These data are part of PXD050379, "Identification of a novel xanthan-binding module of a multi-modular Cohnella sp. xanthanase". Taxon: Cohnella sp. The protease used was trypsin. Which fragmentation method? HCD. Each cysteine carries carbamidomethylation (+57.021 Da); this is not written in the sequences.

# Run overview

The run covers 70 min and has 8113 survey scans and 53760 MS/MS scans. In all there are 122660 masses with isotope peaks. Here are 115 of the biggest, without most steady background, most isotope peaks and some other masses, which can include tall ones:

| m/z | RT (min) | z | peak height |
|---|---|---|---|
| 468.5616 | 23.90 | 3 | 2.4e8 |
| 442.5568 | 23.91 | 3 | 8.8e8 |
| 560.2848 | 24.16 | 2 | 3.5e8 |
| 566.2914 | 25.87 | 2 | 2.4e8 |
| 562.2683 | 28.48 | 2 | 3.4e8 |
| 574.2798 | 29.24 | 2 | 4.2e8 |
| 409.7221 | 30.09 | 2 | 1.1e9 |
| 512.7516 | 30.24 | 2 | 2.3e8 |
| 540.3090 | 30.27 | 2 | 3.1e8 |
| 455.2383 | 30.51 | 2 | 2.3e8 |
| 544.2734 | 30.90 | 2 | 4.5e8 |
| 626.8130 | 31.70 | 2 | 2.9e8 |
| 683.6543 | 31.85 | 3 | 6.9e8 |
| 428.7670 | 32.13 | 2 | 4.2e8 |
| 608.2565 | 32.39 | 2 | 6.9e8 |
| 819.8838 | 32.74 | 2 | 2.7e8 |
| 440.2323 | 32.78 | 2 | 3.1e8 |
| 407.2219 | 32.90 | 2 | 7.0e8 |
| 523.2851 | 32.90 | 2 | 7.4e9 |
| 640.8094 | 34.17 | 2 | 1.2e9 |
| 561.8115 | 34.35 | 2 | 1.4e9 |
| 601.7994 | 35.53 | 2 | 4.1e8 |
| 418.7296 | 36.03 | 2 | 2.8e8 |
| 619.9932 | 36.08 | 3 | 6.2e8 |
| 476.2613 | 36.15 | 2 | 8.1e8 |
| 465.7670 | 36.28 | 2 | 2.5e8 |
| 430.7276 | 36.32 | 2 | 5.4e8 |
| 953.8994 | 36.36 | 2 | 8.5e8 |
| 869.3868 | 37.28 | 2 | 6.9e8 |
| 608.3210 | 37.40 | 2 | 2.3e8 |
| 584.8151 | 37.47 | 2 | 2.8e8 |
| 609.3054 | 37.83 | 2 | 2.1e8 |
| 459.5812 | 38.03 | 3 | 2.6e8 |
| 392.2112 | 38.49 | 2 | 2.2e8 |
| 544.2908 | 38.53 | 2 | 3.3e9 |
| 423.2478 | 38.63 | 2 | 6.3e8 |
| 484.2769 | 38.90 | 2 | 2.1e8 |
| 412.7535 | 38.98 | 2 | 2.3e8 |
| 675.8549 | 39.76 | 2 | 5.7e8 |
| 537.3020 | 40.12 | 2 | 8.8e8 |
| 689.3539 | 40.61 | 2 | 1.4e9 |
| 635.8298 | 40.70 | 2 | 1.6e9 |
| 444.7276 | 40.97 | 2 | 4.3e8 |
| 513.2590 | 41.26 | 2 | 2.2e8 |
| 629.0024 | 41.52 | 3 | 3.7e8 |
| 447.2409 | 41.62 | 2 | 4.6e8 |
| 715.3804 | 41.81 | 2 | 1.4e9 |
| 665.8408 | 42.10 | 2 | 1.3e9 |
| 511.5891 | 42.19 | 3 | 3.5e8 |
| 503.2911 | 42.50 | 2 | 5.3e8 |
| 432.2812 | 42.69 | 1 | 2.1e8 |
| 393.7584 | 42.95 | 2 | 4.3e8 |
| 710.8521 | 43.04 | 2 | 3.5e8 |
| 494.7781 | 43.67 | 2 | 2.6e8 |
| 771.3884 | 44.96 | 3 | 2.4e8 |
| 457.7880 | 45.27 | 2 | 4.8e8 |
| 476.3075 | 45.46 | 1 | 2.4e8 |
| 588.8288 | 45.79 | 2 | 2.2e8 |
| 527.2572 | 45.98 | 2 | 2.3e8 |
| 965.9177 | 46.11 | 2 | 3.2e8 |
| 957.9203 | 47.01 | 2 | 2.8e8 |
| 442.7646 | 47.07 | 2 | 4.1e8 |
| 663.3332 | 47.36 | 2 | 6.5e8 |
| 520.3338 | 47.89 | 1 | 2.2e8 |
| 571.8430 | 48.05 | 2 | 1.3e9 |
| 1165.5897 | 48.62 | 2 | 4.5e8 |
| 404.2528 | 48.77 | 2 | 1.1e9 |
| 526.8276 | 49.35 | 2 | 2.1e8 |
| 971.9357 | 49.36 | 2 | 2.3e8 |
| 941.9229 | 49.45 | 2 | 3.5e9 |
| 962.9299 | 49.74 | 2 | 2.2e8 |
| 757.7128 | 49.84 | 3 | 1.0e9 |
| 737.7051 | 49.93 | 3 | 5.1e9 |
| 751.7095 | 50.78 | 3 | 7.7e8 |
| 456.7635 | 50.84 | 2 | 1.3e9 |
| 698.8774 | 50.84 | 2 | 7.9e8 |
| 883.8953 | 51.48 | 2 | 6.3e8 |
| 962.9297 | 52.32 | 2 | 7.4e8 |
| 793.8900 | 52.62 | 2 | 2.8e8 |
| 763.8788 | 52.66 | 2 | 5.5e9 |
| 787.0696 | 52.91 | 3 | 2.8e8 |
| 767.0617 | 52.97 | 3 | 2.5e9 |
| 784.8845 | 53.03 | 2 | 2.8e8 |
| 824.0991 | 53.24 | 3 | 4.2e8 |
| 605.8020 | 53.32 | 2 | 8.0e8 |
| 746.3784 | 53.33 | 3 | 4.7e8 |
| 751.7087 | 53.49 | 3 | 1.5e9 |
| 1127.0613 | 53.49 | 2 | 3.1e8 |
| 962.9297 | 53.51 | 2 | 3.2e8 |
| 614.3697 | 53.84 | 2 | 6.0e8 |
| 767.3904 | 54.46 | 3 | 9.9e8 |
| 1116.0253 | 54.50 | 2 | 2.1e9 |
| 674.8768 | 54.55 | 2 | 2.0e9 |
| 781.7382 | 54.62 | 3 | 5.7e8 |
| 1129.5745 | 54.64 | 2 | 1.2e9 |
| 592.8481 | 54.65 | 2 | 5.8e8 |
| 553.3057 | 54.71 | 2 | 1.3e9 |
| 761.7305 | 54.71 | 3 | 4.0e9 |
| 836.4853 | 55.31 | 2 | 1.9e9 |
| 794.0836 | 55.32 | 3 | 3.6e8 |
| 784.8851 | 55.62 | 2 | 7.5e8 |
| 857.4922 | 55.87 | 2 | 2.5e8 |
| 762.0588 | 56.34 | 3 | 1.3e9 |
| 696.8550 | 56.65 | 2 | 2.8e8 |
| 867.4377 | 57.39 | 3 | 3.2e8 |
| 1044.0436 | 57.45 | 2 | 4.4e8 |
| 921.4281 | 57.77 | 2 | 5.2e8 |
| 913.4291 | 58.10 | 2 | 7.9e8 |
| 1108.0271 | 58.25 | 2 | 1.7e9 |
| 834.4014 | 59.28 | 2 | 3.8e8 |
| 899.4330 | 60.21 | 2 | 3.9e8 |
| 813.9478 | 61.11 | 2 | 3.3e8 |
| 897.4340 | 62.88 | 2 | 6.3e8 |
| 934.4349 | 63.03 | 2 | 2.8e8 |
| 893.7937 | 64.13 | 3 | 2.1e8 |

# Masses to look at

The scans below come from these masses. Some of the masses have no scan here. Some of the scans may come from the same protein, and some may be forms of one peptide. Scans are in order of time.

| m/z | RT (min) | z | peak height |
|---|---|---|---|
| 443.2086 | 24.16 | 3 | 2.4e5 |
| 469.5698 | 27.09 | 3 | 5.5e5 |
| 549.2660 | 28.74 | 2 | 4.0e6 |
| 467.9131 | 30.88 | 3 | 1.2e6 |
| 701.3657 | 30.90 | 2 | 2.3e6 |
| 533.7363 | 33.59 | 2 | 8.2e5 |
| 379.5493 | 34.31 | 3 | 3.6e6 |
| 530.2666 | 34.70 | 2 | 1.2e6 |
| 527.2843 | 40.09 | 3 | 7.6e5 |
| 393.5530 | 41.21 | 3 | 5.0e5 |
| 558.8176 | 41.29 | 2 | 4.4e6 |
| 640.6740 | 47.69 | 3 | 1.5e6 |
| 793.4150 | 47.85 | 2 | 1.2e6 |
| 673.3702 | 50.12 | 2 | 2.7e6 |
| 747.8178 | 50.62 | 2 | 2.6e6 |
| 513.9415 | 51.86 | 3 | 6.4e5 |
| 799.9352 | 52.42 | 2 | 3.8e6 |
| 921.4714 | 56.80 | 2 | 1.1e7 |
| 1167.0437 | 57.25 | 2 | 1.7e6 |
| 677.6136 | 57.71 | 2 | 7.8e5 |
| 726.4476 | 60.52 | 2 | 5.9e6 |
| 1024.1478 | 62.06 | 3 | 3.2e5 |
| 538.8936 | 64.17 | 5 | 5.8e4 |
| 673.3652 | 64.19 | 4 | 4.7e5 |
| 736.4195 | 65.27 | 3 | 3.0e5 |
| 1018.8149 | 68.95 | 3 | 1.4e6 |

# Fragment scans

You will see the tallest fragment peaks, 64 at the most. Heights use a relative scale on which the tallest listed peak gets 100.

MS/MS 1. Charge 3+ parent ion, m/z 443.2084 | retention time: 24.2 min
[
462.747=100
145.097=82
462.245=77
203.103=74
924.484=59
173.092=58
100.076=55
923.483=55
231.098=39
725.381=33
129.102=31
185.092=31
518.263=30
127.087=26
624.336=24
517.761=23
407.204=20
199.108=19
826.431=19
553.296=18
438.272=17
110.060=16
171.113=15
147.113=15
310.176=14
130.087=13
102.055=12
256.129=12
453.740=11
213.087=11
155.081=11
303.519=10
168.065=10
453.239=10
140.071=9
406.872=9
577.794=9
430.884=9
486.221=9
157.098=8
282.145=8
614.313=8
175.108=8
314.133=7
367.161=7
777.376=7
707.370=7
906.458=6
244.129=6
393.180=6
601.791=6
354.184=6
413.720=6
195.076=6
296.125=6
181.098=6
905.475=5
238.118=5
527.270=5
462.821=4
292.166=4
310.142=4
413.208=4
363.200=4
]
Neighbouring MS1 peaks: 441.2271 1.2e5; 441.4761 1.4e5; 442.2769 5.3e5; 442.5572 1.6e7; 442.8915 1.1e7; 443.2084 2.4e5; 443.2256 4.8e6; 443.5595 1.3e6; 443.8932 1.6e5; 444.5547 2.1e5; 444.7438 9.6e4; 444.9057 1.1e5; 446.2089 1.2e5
Proposed sequence: no reliable match

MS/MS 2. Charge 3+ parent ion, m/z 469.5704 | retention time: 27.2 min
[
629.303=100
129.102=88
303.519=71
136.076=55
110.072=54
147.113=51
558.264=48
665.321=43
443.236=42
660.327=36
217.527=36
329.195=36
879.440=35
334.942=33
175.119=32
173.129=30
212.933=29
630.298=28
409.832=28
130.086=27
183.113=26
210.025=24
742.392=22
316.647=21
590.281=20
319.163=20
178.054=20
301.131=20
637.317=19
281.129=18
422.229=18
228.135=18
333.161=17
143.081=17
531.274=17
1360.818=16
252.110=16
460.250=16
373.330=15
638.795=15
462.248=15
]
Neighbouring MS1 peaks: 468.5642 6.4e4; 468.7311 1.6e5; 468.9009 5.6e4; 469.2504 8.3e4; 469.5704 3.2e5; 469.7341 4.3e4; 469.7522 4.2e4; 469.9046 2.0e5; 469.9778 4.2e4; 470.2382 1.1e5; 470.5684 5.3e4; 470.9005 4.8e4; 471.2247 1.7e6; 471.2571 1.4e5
Proposed sequence: INHYHIADNPGR
Match confidence: secure
Source protein: TIM barrel protein (KB449_07185, A0ABT6TFX6, Cohnella hashimotonis)
Identified fragments: 110.072 (Imm-H) | 136.076 (Imm-Y) | 175.119 (y1) | 228.135 (b2) | 252.110 (NH internal) | 301.131 (HY internal) | 329.195 (y3) | 333.161 (b5^2) | 443.236 (y4) | 558.264 (y5) | 590.281 (y10^2) | 629.303 (y6) | 637.317 (a5) | 638.795 (y11-17^2) | 665.321 (b5) | 742.392 (y7) | 879.440 (y8)

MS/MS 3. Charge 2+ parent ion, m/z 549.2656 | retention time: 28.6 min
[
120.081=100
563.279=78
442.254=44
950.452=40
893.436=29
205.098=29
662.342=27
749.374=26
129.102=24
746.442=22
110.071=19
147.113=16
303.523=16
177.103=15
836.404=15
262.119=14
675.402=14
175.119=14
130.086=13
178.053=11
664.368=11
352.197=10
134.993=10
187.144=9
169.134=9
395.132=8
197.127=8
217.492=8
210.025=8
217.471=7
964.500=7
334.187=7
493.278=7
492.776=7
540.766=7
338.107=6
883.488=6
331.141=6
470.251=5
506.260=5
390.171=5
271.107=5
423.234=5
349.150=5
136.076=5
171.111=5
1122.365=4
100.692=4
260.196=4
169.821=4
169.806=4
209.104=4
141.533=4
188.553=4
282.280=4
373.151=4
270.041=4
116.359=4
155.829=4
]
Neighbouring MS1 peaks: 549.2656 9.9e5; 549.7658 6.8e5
Proposed sequence: FGGSSVGTTER
Match confidence: secure
Source protein: Aspartokinase (KB449_10255, A0ABT6TFK0, Cohnella hashimotonis)
Identified fragments: 120.081 (Imm-F) | 175.119 (y1) | 177.103 (a2) | 205.098 (b2) | 262.119 (b3) | 331.141 (b4-18) | 349.150 (b4) | 506.260 (y4) | 563.279 (y5) | 662.342 (y6) | 749.374 (y7) | 836.404 (y8) | 893.436 (y9) | 950.452 (y10)

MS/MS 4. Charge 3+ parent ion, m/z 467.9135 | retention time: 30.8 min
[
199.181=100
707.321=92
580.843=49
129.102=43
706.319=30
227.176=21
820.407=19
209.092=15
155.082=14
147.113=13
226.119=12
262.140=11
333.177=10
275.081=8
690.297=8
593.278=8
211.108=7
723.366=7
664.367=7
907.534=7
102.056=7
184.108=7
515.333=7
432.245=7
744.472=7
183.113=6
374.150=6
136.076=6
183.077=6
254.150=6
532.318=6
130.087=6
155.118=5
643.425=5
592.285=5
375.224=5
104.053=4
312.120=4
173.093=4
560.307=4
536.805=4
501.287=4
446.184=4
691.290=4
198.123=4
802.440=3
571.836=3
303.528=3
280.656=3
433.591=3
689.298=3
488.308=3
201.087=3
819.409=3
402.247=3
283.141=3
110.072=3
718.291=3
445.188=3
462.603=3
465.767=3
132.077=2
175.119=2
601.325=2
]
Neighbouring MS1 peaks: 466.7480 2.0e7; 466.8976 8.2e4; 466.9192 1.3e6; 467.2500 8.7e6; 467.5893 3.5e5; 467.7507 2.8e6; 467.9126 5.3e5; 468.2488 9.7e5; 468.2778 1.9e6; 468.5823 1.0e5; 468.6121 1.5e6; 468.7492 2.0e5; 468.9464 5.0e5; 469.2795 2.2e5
Proposed sequence: EAEAAKENALIDK
Match confidence: probable
Source protein: Trigger factor (tig, A0ABT6TFU6, Cohnella hashimotonis)
Identified fragments: 102.056 (a1) | 129.102 (y1-18) | 130.087 (y1-17) | 147.113 (y1) | 173.093 (a2) | 183.077 (b2-18) | 201.087 (b2) | 262.140 (y2) | 312.120 (b3-18) | 375.224 (y3) | 465.767 (y8^2) | 488.308 (y4) | 501.287 (y9^2) | 536.805 (y10^2) | 601.325 (y11^2) | 802.440 (y7)

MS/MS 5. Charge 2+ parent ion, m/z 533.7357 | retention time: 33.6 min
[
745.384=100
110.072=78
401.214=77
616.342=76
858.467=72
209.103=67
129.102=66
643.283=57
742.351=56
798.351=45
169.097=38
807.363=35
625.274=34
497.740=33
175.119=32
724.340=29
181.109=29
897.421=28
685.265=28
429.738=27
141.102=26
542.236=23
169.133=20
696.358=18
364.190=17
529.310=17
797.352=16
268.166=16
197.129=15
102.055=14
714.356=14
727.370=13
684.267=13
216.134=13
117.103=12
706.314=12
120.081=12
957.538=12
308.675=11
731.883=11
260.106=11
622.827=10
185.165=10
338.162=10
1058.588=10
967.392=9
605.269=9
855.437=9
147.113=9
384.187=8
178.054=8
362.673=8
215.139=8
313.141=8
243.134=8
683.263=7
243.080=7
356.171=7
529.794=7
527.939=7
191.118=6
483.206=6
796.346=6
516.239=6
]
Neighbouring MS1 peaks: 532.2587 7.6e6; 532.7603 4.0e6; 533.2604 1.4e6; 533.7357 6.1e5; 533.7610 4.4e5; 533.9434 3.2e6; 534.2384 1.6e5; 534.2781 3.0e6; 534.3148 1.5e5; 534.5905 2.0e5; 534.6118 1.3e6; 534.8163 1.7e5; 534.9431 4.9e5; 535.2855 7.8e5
Proposed sequence: VCTTWEDR
Match confidence: probable
Source protein: Antibiotic biosynthesis monooxygenase (KB449_22485, A0ABT6TLM0, Cohnella hashimotonis)
Identified fragments: 102.055 (Imm-E) | 175.119 (y1) | 260.106 (b2) | 605.269 (y4) | 706.314 (y5) | 807.363 (y6) | 967.392 (y7)

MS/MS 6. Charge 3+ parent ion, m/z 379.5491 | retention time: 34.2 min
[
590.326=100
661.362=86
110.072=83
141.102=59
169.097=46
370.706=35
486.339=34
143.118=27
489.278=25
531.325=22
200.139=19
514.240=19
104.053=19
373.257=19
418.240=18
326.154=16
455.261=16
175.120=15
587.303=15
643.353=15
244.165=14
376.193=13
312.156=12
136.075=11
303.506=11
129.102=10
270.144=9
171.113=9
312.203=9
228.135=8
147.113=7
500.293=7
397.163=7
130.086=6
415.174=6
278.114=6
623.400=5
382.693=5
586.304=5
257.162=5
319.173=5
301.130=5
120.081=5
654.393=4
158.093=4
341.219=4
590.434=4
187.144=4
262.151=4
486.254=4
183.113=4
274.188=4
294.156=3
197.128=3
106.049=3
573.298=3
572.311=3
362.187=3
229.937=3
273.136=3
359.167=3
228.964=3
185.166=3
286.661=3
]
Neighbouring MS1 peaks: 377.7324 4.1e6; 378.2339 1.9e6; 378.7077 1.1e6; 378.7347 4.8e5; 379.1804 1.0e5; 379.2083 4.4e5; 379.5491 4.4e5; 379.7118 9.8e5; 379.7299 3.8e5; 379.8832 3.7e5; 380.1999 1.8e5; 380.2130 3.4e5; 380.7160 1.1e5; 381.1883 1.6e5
Proposed sequence: HYNVHLVVR
Match confidence: secure
Source protein: Aspartokinase (KB449_10255, A0ABT6TFK0, Cohnella hashimotonis)
Identified fragments: 110.072 (Imm-H) | 136.075 (Imm-Y) | 158.093 (y1-17) | 175.120 (y1) | 257.162 (y2-17) | 273.136 (a2) | 274.188 (y2) | 301.130 (b2) | 312.203 (y5^2) | 326.154 (b5^2) | 373.257 (y3) | 382.693 (b6^2) | 397.163 (b3-18) | 415.174 (b3) | 486.339 (y4) | 500.293 (y8^2) | 514.240 (b4) | 623.400 (y5)

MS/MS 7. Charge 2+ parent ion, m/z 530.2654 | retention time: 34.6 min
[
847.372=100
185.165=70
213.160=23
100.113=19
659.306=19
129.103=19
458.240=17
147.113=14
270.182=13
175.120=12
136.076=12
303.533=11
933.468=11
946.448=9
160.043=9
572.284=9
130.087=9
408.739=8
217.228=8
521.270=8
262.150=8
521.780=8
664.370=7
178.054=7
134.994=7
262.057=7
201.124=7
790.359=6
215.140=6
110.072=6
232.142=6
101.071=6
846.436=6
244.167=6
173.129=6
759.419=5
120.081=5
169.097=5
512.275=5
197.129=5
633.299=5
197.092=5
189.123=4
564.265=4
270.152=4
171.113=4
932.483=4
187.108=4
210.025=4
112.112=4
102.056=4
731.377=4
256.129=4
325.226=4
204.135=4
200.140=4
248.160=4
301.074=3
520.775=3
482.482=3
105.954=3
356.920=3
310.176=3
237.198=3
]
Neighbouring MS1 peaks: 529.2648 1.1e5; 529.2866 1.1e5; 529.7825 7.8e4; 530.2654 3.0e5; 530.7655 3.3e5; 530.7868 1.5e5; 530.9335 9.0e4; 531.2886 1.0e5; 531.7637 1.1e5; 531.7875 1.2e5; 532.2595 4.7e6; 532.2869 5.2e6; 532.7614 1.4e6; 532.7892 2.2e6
Proposed sequence: LVGMSNPEGR
Match confidence: secure
Source protein: ABC transporter ATP-binding protein (KB449_21920, A0ABT6TLD2, Cohnella hashimotonis)
Identified fragments: 102.056 (Imm-E) | 175.120 (y1) | 185.165 (a2) | 213.160 (b2) | 232.142 (y2) | 270.182 (b3) | 458.240 (y4) | 521.270 (precursor-18^2) | 572.284 (y5) | 659.306 (y6) | 790.359 (y7) | 847.372 (y8) | 946.448 (y9)

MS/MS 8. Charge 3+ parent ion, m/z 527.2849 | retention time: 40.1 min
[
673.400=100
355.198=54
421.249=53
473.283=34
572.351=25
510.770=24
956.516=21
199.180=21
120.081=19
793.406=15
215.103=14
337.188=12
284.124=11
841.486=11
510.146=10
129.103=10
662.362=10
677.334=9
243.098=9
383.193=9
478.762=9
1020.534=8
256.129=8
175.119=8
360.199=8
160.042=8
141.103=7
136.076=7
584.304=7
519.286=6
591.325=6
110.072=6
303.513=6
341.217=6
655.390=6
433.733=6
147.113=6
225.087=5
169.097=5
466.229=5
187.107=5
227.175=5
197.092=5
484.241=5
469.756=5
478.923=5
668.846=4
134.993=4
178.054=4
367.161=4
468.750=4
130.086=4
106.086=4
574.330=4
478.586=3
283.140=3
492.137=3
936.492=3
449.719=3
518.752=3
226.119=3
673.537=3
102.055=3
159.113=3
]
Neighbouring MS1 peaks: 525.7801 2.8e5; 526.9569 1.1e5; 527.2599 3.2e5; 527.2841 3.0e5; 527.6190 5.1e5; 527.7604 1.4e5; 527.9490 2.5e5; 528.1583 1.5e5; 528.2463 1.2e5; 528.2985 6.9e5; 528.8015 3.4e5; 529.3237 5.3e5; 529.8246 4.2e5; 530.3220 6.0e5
Proposed sequence: IIDAFPGHQQGQIR
Match confidence: probable
Source protein: Type IV pilus twitching motility protein PilT (KB449_05060, A0ABT6TDC2, Cohnella hashimotonis)
Identified fragments: 110.072 (Imm-H) | 120.081 (Imm-F) | 175.119 (y1) | 199.180 (a2) | 227.175 (b2) | 433.733 (y7^2) | 473.283 (y4) | 510.770 (y9^2) | 584.304 (y10^2) | 677.334 (y12^2) | 1020.534 (y9)

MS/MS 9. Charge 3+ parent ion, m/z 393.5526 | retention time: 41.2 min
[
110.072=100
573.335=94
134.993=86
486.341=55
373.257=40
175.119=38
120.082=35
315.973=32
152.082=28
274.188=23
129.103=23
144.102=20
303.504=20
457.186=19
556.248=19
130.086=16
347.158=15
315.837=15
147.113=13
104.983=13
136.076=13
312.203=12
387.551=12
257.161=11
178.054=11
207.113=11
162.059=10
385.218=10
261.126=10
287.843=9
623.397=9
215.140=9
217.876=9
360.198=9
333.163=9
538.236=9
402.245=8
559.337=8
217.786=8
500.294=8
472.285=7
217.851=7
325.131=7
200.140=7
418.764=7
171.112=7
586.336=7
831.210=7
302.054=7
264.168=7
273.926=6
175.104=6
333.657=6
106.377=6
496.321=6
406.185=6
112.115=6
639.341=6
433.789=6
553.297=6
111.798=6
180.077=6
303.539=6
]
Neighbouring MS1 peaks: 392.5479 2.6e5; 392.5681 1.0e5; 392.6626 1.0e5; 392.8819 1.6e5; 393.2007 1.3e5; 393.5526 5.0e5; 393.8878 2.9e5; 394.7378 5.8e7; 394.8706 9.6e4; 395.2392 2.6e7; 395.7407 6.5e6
Relative to scan 6, this peptide measures about 42.01 Da heavier. Recurring here: scan 6's y1, y2, y3, y4, y5, y5^2 and y8^2. Moved by the same mass, divided by the ion's charge: that scan's b3 to 457.186, b4 to 556.248, b5^2 to 347.158.
Proposed sequence: (ac)-HYNVHLVVR
Match confidence: probable
Source protein: Aspartokinase (KB449_10255, A0ABT6TFK0, Cohnella hashimotonis)
Identified fragments: 110.072 (Imm-H) | 136.076 (Imm-Y) | 152.082 (a1) | 175.119 (y1) | 180.077 (b1) | 257.161 (y2-17) | 274.188 (y2) | 312.203 (y5^2) | 325.131 (b2-18) | 347.158 (b5^2) | 373.257 (y3) | 387.551 (precursor-18^3) | 418.764 (y7^2) | 457.186 (b3) | 486.341 (y4) | 500.294 (y8^2) | 538.236 (b4-18) | 556.248 (b4) | 623.397 (y5)

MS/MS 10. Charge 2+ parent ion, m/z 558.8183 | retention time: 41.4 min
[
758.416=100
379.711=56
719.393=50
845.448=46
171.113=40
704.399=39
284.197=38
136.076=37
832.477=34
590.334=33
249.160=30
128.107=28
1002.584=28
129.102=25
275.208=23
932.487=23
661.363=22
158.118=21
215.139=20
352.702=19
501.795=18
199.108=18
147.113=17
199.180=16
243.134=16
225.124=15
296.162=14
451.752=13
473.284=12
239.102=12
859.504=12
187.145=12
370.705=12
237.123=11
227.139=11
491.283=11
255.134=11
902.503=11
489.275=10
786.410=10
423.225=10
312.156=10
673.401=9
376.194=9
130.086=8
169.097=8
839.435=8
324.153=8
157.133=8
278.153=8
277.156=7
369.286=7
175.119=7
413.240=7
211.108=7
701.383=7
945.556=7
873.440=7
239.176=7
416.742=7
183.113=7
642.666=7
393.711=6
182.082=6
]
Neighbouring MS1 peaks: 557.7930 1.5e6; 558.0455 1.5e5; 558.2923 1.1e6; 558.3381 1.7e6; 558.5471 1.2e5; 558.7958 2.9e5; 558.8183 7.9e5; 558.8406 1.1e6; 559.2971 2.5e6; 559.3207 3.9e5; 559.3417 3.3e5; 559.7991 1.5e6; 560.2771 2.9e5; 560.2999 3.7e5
Proposed sequence: LTPTPPSYIK
Match confidence: probable
Source protein: ABC transporter ATP-binding protein (KB449_21920, A0ABT6TLD2, Cohnella hashimotonis)
Identified fragments: 129.102 (y1-18) | 130.086 (y1-17) | 136.076 (Imm-Y) | 147.113 (y1) | 187.145 (a2) | 215.139 (b2) | 284.197 (a3) | 352.702 (y6^2) | 413.240 (b4) | 451.752 (y8^2) | 704.399 (y6) | 839.435 (b8-18) | 902.503 (y8)

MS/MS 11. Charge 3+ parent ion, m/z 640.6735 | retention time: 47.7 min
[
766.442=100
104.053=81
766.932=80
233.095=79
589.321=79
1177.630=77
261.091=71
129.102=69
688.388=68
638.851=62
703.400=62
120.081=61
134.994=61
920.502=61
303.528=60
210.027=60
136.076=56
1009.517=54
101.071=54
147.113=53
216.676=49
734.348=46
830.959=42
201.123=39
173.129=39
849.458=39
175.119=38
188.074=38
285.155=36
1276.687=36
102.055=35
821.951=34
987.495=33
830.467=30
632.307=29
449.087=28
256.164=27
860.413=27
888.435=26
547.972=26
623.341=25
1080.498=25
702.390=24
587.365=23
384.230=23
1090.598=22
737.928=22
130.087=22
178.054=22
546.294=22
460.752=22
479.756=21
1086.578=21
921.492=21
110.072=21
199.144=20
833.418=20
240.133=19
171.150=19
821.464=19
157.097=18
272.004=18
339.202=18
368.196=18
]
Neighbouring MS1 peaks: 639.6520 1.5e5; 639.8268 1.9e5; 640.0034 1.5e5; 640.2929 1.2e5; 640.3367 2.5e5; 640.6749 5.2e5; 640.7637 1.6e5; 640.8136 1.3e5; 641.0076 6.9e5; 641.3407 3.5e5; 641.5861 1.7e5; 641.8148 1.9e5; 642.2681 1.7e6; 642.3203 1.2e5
Proposed sequence: MEQGVVVSGIAFDKNVAR
Match confidence: secure
Source protein: Aspartokinase (KB449_10255, A0ABT6TFK0, Cohnella hashimotonis)
Identified fragments: 101.071 (Imm-Q) | 102.055 (Imm-E) | 104.053 (Imm-M) | 120.081 (Imm-F) | 129.102 (GV-28 internal) | 157.097 (GV internal) | 171.150 (VV-28 internal) | 175.119 (y1) | 199.144 (VV internal) | 233.095 (a2) | 256.164 (GVV internal) | 261.091 (b2) | 285.155 (QGV internal) | 460.752 (y8^2) | 587.365 (y5) | 589.321 (y11^2) | 638.851 (y12^2) | 688.388 (y13^2) | 702.390 (y6) | 737.928 (y14^2) | 766.442 (y15^2) | 821.464 (y16-18^2) | 821.951 (y16-17^2) | 830.467 (y16^2) | 849.458 (y7) | 920.502 (y8) | 1090.598 (y10) | 1177.630 (y11) | 1276.687 (y12)

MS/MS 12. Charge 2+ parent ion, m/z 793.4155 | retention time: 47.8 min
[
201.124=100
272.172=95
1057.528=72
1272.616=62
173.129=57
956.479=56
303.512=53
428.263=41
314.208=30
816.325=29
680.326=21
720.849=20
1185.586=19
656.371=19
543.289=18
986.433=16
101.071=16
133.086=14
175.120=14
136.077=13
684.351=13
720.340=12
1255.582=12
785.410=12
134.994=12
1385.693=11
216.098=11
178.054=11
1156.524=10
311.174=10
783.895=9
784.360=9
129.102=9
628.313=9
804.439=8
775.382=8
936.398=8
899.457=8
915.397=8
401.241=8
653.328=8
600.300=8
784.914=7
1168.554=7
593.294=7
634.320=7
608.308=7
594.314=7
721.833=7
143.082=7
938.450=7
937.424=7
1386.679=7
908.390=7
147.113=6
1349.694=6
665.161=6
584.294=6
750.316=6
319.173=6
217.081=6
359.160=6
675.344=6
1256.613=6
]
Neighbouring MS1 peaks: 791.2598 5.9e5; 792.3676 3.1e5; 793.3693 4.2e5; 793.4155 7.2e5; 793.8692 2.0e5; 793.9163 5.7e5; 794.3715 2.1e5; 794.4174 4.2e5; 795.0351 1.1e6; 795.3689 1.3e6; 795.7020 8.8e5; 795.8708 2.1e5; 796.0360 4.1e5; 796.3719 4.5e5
Proposed sequence: SIISQTGNELDGVPR
Match confidence: secure
Source protein: TIM barrel protein (KB449_07185, A0ABT6TFX6, Cohnella hashimotonis)
Identified fragments: 101.071 (Imm-Q) | 173.129 (a2) | 175.120 (y1) | 201.124 (b2) | 216.098 (SQ internal) | 272.172 (y2) | 314.208 (b3) | 401.241 (b4) | 428.263 (y4) | 543.289 (y5) | 584.294 (y11-18^2) | 593.294 (y11^2) | 656.371 (y6) | 684.351 (y13-18^2) | 785.410 (y7) | 899.457 (y8) | 956.479 (y9) | 1057.528 (y10) | 1168.554 (y11-17) | 1185.586 (y11) | 1255.582 (y12-17) | 1272.616 (y12) | 1385.693 (y13)

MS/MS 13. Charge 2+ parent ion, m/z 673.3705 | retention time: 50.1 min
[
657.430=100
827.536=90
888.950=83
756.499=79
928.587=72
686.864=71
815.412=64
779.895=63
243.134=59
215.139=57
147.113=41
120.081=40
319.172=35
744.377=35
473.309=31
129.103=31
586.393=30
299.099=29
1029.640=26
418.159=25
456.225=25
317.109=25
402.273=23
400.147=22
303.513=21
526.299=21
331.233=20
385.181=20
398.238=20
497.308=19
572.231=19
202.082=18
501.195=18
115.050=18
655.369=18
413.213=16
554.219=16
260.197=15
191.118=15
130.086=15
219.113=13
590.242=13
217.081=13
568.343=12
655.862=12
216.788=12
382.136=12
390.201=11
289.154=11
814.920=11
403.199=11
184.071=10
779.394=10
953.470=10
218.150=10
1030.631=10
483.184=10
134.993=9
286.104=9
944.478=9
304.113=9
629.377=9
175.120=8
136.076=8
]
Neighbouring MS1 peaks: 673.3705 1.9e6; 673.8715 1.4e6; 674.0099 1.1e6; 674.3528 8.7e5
Proposed sequence: GGSDTTAVALAAALK
Match confidence: secure
Source protein: a variant or close relative of Aspartokinase (KB449_10255, A0ABT6TFK0, Cohnella hashimotonis)
Identified fragments: 115.050 (b2) | 129.103 (y1-18) | 130.086 (y1-17) | 147.113 (y1) | 184.071 (b3-18) | 202.082 (b3) | 217.081 (DT internal) | 260.197 (y2) | 286.104 (SDT-18 internal) | 299.099 (b4-18) | 304.113 (SDT internal) | 317.109 (b4) | 331.233 (y3) | 400.147 (b5-18) | 402.273 (y4) | 418.159 (b5) | 473.309 (y5) | 501.195 (b6-18) | 572.231 (b7-18) | 586.393 (y6) | 590.242 (b7) | 657.430 (y7) | 756.499 (y8) | 827.536 (y9) | 928.587 (y10) | 944.478 (b11) | 1029.640 (y11)

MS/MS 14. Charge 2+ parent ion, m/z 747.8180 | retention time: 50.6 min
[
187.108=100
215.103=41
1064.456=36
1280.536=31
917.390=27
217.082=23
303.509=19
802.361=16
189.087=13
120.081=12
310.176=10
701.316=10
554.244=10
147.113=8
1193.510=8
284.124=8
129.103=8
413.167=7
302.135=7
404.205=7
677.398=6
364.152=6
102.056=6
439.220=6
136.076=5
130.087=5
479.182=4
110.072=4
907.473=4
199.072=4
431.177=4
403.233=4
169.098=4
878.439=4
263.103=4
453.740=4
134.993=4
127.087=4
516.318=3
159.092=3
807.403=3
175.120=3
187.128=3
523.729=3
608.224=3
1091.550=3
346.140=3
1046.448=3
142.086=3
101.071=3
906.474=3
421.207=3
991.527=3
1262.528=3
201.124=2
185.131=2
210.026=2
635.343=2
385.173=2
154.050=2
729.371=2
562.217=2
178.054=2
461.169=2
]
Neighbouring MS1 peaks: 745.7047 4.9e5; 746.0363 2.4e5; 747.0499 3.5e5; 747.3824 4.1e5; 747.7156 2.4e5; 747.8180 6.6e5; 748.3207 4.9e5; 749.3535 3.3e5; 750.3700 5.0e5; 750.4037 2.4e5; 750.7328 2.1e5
Proposed sequence: DVSEFDTFDEYK
Match confidence: secure
Source protein: Trigger factor (tig, A0ABT6TFU6, Cohnella hashimotonis)
Identified fragments: 102.056 (Imm-E) | 120.081 (Imm-F) | 129.103 (y1-18) | 130.087 (y1-17) | 136.076 (Imm-Y) | 147.113 (y1) | 187.108 (a2) | 189.087 (SE-28 internal) | 199.072 (SE-18 internal) | 215.103 (b2) | 217.082 (SE internal) | 263.103 (FD internal) | 284.124 (b3-18) | 302.135 (b3) | 310.176 (y2) | 346.140 (SEF-18 internal) | 364.152 (SEF internal) | 413.167 (b4-18) | 421.207 (y3-18) | 431.177 (b4) | 439.220 (y3) | 479.182 (SEFD internal) | 523.729 (y8-18^2) | 554.244 (y4) | 701.316 (y5) | 802.361 (y6) | 917.390 (y7) | 1046.448 (y8-18) | 1064.456 (y8) | 1193.510 (y9) | 1262.528 (y10-18) | 1280.536 (y10)

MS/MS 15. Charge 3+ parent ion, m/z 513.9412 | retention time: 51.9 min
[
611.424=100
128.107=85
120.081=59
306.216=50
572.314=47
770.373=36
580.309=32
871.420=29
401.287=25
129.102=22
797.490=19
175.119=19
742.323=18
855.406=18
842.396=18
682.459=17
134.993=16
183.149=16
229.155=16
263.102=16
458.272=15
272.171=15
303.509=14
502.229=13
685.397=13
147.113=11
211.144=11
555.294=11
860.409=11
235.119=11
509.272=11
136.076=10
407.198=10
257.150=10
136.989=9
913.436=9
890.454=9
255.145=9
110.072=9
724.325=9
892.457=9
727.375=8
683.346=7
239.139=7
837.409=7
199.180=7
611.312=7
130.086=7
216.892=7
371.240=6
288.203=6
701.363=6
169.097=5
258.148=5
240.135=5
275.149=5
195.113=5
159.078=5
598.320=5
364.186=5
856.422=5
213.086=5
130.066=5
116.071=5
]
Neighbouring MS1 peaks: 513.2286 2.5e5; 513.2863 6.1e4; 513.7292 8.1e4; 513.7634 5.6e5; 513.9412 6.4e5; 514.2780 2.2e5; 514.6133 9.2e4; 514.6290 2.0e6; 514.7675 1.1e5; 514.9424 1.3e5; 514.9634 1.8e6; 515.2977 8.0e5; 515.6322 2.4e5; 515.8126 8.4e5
Proposed sequence: HPYTWGLLNSVPR
Match confidence: secure
Source protein: ABC transporter ATP-binding protein (KB449_21920, A0ABT6TLD2, Cohnella hashimotonis)
Identified fragments: 110.072 (Imm-H) | 136.076 (Imm-Y) | 175.119 (y1) | 235.119 (b2) | 255.145 (y2-17) | 272.171 (y2) | 371.240 (y3) | 458.272 (y4) | 555.294 (y5-17) | 572.314 (y5) | 683.346 (b12^2) | 685.397 (y6) | 724.325 (b6-18) | 742.323 (b6) | 837.409 (b7-18) | 855.406 (b7)

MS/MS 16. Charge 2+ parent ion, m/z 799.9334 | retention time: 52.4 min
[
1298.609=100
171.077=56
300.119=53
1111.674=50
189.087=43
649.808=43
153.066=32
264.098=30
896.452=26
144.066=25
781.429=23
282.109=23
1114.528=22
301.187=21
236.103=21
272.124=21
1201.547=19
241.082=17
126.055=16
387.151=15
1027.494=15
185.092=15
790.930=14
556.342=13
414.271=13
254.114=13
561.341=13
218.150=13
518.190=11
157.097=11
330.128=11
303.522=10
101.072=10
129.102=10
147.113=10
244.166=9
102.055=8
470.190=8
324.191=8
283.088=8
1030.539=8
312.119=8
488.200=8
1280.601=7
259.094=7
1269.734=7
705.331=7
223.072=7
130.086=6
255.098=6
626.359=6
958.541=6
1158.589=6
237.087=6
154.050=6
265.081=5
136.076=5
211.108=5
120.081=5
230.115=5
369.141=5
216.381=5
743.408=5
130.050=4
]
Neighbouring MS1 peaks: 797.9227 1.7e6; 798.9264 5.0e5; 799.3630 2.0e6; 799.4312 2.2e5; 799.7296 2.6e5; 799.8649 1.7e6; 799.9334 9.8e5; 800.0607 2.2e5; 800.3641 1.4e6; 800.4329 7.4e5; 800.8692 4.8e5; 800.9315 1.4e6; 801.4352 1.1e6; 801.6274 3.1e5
Proposed sequence: (ac)-VSIVGAGMVSNPGVAAK
Match confidence: uncertain
Source protein: Aspartokinase (KB449_10255, A0ABT6TFK0, Cohnella hashimotonis), if the peptide is right
Identified fragments: 129.102 (y1-18) | 130.086 (y1-17) | 147.113 (y1) | 211.108 (b2-18) | 218.150 (y2) | 324.191 (b3-18) | 626.359 (b7) | 743.408 (y8) | 790.930 (precursor-18^2) | 1030.539 (y11) | 1158.589 (y13)

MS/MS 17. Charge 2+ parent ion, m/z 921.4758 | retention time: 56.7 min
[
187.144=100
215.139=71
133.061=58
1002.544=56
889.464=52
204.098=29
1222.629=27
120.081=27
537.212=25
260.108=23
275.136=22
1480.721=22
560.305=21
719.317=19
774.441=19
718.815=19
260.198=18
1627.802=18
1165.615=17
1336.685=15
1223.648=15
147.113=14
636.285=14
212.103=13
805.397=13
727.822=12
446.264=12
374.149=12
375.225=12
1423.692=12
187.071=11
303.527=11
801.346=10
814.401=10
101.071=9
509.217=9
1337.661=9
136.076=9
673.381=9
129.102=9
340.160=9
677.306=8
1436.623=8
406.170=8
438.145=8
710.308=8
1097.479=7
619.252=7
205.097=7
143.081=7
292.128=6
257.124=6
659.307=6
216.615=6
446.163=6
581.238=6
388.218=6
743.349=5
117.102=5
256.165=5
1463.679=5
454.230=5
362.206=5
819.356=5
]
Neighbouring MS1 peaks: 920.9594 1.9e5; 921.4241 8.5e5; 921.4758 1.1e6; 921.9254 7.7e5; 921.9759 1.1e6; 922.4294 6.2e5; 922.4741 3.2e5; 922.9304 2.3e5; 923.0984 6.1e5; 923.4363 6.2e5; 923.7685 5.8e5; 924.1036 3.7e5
Proposed sequence: TIFGSNGYIDTLNADLK
Match confidence: probable
Source protein: Trigger factor (tig, A0ABT6TFU6, Cohnella hashimotonis)
Identified fragments: 120.081 (Imm-F) | 129.102 (y1-18) | 136.076 (Imm-Y) | 147.113 (y1) | 187.071 (AD internal) | 187.144 (a2) | 205.097 (FG internal) | 215.139 (b2) | 260.198 (y2) | 292.128 (FGS internal) | 362.206 (b3) | 375.225 (y3) | 406.170 (FGSN internal) | 446.264 (y4) | 560.305 (y5) | 659.307 (b7-18) | 673.381 (y6) | 774.441 (y7) | 805.397 (y15-18^2) | 814.401 (y15^2) | 889.464 (y8) | 1002.544 (y9) | 1165.615 (y10) | 1222.629 (y11) | 1336.685 (y12) | 1423.692 (y13) | 1463.679 (y14-17) | 1480.721 (y14) | 1627.802 (y15)

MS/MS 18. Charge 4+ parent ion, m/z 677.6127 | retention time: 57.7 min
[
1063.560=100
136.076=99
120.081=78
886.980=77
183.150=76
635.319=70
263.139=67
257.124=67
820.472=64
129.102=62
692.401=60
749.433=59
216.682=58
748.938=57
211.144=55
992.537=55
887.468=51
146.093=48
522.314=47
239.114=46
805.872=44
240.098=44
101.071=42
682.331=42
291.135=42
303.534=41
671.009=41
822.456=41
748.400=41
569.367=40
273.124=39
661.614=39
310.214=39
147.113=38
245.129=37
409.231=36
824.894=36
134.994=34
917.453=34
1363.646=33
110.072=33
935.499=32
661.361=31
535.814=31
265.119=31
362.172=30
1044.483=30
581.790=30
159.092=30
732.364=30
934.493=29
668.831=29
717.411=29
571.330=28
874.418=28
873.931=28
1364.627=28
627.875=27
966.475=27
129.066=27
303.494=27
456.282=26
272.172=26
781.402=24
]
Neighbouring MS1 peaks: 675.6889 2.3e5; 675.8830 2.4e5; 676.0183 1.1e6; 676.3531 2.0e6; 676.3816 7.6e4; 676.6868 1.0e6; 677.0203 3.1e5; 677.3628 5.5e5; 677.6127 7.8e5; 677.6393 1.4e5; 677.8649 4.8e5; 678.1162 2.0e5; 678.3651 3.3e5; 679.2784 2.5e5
Proposed sequence: KLDVISYDEM(ox)LELAHLGAAVLHPR with an M+1 precursor
Match confidence: secure
Source protein: Aspartokinase (KB449_10255, A0ABT6TFK0, Cohnella hashimotonis)
Identified fragments: 110.072 (Imm-H) | 136.076 (Imm-Y) | 272.172 (y2) | 409.231 (y3) | 456.282 (b4) | 522.314 (y4) | 535.814 (y10^2) | 569.367 (b5) | 571.330 (y11^2) | 627.875 (y12^2) | 661.361 (precursor-64^4) | 661.614 (precursor-64^4+i) | 692.401 (y13^2) | 748.938 (y14^2) | 749.433 (y14^2+i) | 820.472 (y8) | 822.456 (y15^2) | 886.980 (y16^2) | 917.453 (b8-17) | 934.493 (b8) | 935.499 (b8+i)

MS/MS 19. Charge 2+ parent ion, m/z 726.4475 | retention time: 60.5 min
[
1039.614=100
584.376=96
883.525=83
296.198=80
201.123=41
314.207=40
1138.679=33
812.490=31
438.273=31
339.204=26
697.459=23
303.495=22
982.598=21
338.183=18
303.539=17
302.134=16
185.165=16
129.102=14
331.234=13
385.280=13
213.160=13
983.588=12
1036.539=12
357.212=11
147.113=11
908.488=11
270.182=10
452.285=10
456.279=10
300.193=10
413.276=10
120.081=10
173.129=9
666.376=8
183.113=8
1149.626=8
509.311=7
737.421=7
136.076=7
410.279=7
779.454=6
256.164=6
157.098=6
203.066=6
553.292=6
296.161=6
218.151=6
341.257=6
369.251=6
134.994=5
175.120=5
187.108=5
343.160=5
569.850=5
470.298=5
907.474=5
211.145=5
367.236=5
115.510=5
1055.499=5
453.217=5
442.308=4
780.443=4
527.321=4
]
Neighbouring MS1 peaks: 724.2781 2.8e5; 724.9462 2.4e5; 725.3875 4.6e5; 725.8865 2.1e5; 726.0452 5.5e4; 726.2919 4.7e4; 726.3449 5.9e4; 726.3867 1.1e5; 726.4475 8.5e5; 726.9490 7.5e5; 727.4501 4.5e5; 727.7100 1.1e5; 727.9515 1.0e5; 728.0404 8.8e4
Proposed sequence: ISIVGVADIPGVLAK
Match confidence: secure
Source protein: Aspartokinase (KB449_10255, A0ABT6TFK0, Cohnella hashimotonis)
Identified fragments: 129.102 (y1-18) | 147.113 (y1) | 157.098 (VG internal) | 173.129 (a2) | 183.113 (b2-18) | 185.165 (IV-28 internal) | 201.123 (b2) | 211.145 (IP internal) | 213.160 (IV internal) | 218.151 (y2) | 256.164 (VGV internal) | 270.182 (IVG internal) | 296.198 (b3-18) | 300.193 (SIV internal) | 314.207 (b3) | 331.234 (y3) | 343.160 (GVAD internal) | 357.212 (SIVG internal) | 367.236 (IPGV internal) | 369.251 (IVGV internal) | 385.280 (a4) | 413.276 (b4) | 438.273 (PGVLA internal) | 452.285 (b5-18) | 470.298 (b5) | 569.850 (y12^2) | 584.376 (y6) | 697.459 (y7) | 737.421 (b8-18) | 812.490 (y8) | 883.525 (y9) | 982.598 (y10) | 1039.614 (y11) | 1138.679 (y12)

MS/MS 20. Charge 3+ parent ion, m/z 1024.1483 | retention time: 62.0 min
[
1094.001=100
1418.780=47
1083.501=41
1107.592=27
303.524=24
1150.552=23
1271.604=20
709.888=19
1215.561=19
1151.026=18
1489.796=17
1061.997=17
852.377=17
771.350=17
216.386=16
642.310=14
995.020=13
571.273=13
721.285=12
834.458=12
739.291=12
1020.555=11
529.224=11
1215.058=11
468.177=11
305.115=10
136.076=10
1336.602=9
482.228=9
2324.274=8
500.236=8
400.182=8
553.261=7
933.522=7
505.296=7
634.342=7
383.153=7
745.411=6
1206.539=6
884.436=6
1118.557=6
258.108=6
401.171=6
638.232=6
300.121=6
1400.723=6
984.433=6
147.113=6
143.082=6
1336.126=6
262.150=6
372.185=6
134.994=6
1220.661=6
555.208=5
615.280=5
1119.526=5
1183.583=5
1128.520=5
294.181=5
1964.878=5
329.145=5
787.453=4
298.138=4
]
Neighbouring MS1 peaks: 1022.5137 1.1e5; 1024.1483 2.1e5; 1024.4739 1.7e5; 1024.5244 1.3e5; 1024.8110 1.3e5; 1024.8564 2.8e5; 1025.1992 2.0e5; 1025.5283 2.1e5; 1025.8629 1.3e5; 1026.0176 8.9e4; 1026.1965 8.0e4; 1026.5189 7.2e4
Proposed sequence: AAEGAELEIPAAMIESEIDSM(ox)LKDFESR with an M+2 precursor
Match confidence: probable
Competing matches: AAEGAELEIPAAM(ox)IESEIDSMLKDFESR with an M+2 precursor (outside chance)
The site of the modification is ambiguous.
Source protein: Trigger factor (tig, A0ABT6TFU6, Cohnella hashimotonis)
Identified fragments (first sequence): 143.082 (b2) | 262.150 (y2) | 329.145 (b4) | 372.185 (a5) | 400.182 (b5) | 529.224 (b6) | 642.310 (b7) | 771.350 (b8) | 884.436 (b9)

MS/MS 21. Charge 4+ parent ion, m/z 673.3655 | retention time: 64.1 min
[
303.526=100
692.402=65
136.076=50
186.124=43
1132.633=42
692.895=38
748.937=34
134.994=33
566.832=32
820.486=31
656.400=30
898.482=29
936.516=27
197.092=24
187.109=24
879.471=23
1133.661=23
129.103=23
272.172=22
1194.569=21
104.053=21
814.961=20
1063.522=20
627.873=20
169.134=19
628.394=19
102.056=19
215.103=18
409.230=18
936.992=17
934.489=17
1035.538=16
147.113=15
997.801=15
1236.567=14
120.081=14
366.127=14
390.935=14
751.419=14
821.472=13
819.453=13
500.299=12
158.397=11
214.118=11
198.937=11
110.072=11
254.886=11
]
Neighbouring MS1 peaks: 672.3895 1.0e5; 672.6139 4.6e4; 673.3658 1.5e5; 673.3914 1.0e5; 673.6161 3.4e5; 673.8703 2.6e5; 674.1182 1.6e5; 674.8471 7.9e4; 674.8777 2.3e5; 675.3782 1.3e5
Proposed sequence: KLDVISYDEMLELAHLGAAVLHPR
Match confidence: probable
Source protein: Aspartokinase (KB449_10255, A0ABT6TFK0, Cohnella hashimotonis)
Identified fragments: 102.056 (Imm-E) | 104.053 (Imm-M) | 110.072 (Imm-H) | 136.076 (Imm-Y) | 272.172 (y2) | 366.127 (SYD internal) | 409.230 (y3) | 627.873 (y12^2) | 656.400 (b6) | 692.402 (y13^2) | 748.937 (y14^2) | 819.453 (b7) | 820.486 (y8) | 934.489 (b8) | 1035.538 (b19^2) | 1063.522 (b9) | 1194.569 (b10)

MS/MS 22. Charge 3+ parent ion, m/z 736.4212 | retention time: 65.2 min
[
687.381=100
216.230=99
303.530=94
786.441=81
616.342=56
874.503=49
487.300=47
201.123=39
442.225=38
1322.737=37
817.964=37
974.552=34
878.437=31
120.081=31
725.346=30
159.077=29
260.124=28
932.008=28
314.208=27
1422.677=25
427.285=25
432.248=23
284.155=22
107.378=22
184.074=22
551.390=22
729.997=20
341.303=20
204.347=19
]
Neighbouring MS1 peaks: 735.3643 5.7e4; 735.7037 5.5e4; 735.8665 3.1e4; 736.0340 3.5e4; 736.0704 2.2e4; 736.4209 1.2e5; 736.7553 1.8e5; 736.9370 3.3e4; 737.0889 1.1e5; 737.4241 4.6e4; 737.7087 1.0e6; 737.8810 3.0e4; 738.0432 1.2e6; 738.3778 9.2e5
Proposed sequence: TGTSIILITHDLGVVAELAQR
Match confidence: probable
Source protein: ABC transporter ATP-binding protein (KB449_21920, A0ABT6TLD2, Cohnella hashimotonis)
Identified fragments: 159.077 (b2) | 201.123 (SI internal) | 260.124 (b3) | 314.208 (SII internal) | 442.225 (b5-18) | 487.300 (y4) | 616.342 (y5) | 687.381 (y6) | 786.441 (y7) | 817.964 (y15^2) | 874.503 (y16^2) | 974.552 (y18^2) | 1322.737 (b13)

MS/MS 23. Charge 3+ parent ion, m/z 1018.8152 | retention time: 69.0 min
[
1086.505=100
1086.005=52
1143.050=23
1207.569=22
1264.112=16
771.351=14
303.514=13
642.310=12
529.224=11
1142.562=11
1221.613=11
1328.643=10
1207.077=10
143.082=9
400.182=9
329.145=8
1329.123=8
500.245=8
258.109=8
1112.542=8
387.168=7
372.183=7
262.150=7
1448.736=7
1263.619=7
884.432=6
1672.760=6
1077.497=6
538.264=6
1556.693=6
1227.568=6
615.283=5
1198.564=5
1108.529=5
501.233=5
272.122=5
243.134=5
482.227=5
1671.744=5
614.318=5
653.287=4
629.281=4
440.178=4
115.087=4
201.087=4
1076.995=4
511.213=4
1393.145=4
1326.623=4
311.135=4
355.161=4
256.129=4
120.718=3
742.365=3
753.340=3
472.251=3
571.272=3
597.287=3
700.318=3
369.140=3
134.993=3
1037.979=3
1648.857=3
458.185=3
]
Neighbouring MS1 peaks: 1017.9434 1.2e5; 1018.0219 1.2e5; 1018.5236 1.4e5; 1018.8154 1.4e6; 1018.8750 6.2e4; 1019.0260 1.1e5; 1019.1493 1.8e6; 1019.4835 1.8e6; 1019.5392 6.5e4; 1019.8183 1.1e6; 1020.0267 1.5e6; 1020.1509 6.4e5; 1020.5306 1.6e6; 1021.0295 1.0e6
Proposed sequence: AAEGAELEIPAAMIESEIDSMLKDFESR with an M+2 precursor
Match confidence: probable
Source protein: Trigger factor (tig, A0ABT6TFU6, Cohnella hashimotonis)
Identified fragments: 115.087 (a2) | 143.082 (b2) | 258.109 (AEG internal) | 262.150 (y2) | 272.122 (b3) | 311.135 (b4-18) | 329.145 (b4) | 400.182 (b5) | 501.233 (a6) | 511.213 (b6-18) | 529.224 (b6) | 538.264 (y4) | 614.318 (a7) | 642.310 (b7) | 653.287 (y5) | 753.340 (b8-18) | 771.351 (b8) | 884.432 (b9) | 1112.542 (y9) | 1227.568 (y10)

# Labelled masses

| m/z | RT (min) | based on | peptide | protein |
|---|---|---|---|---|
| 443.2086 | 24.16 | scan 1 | unknown | - |
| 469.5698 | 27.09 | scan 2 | INHYHIADNPGR | TIM barrel protein (A0ABT6TFX6) |
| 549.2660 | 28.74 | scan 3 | FGGSSVGTTER | Aspartokinase (A0ABT6TFK0) |
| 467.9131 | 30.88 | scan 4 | EAEAAKENALIDK | tig |
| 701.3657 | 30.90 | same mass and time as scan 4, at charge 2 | EAEAAKENALIDK | tig |
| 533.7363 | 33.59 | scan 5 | VCTTWEDR | Antibiotic biosynthesis monooxygenase (A0ABT6TLM0) |
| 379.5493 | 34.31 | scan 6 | HYNVHLVVR | Aspartokinase (A0ABT6TFK0) |
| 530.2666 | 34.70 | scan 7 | LVGMSNPEGR | ABC transporter ATP-binding protein (A0ABT6TLD2) |
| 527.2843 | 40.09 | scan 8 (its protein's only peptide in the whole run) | IIDAFPGHQQGQIR | Type IV pilus twitching motility protein PilT (A0ABT6TDC2) (rests on one peptide) |
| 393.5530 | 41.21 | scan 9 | (ac)-HYNVHLVVR | Aspartokinase (A0ABT6TFK0) |
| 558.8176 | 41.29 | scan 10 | LTPTPPSYIK | ABC transporter ATP-binding protein (A0ABT6TLD2) |
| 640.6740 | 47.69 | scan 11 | MEQGVVVSGIAFDKNVAR | Aspartokinase (A0ABT6TFK0) |
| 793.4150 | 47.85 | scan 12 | SIISQTGNELDGVPR | TIM barrel protein (A0ABT6TFX6) |
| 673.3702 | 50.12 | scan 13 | GGSDTTAVALAAALK | a variant or close relative of Aspartokinase (A0ABT6TFK0) |
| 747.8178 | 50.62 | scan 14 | DVSEFDTFDEYK | tig |
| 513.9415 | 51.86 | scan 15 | HPYTWGLLNSVPR | ABC transporter ATP-binding protein (A0ABT6TLD2) |
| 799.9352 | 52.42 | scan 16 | (ac)-VSIVGAGMVSNPGVAAK (only a guess) | Aspartokinase (A0ABT6TFK0), if the peptide is right |
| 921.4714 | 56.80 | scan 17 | TIFGSNGYIDTLNADLK | tig |
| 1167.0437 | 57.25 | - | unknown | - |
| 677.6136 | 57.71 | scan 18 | KLDVISYDEM(ox)LELAHLGAAVLHPR with an M+1 precursor | Aspartokinase (A0ABT6TFK0) |
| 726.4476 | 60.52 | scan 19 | ISIVGVADIPGVLAK | Aspartokinase (A0ABT6TFK0) |
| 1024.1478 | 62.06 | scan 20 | AAEGAELEIPAAMIESEIDSM(ox)LKDFESR with an M+2 precursor (site uncertain) | tig |
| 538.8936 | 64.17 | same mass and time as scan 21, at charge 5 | KLDVISYDEMLELAHLGAAVLHPR | Aspartokinase (A0ABT6TFK0) |
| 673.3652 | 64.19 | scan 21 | KLDVISYDEMLELAHLGAAVLHPR | Aspartokinase (A0ABT6TFK0) |
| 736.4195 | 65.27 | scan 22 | TGTSIILITHDLGVVAELAQR | ABC transporter ATP-binding protein (A0ABT6TLD2) |
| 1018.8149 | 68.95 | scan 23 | AAEGAELEIPAAMIESEIDSMLKDFESR with an M+2 precursor | tig |

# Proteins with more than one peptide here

- Scans 2 and 12: 2 peptides of TIM barrel protein (KB449_07185, A0ABT6TFX6, Cohnella hashimotonis). These scans cover residues 92-106 and 192-203 of its 255 residues.
- Scans 3, 6, 9, 11, 13, 18, 19 and 21: 6 peptides of Aspartokinase (KB449_10255, A0ABT6TFK0, Cohnella hashimotonis) or of its close relatives. Scan 16 may belong here too.
- Scans 4, 14, 17, 20 and 23: 4 peptides of Trigger factor (tig, A0ABT6TFU6, Cohnella hashimotonis). These scans cover residues 257-268, 282-322 and 398-414 of its 429 residues.
- Scans 7, 10, 15 and 22: 4 peptides of ABC transporter ATP-binding protein (KB449_21920, A0ABT6TLD2, Cohnella hashimotonis). These scans cover residues 58-67, 141-150, 207-227 and 251-263 of its 343 residues.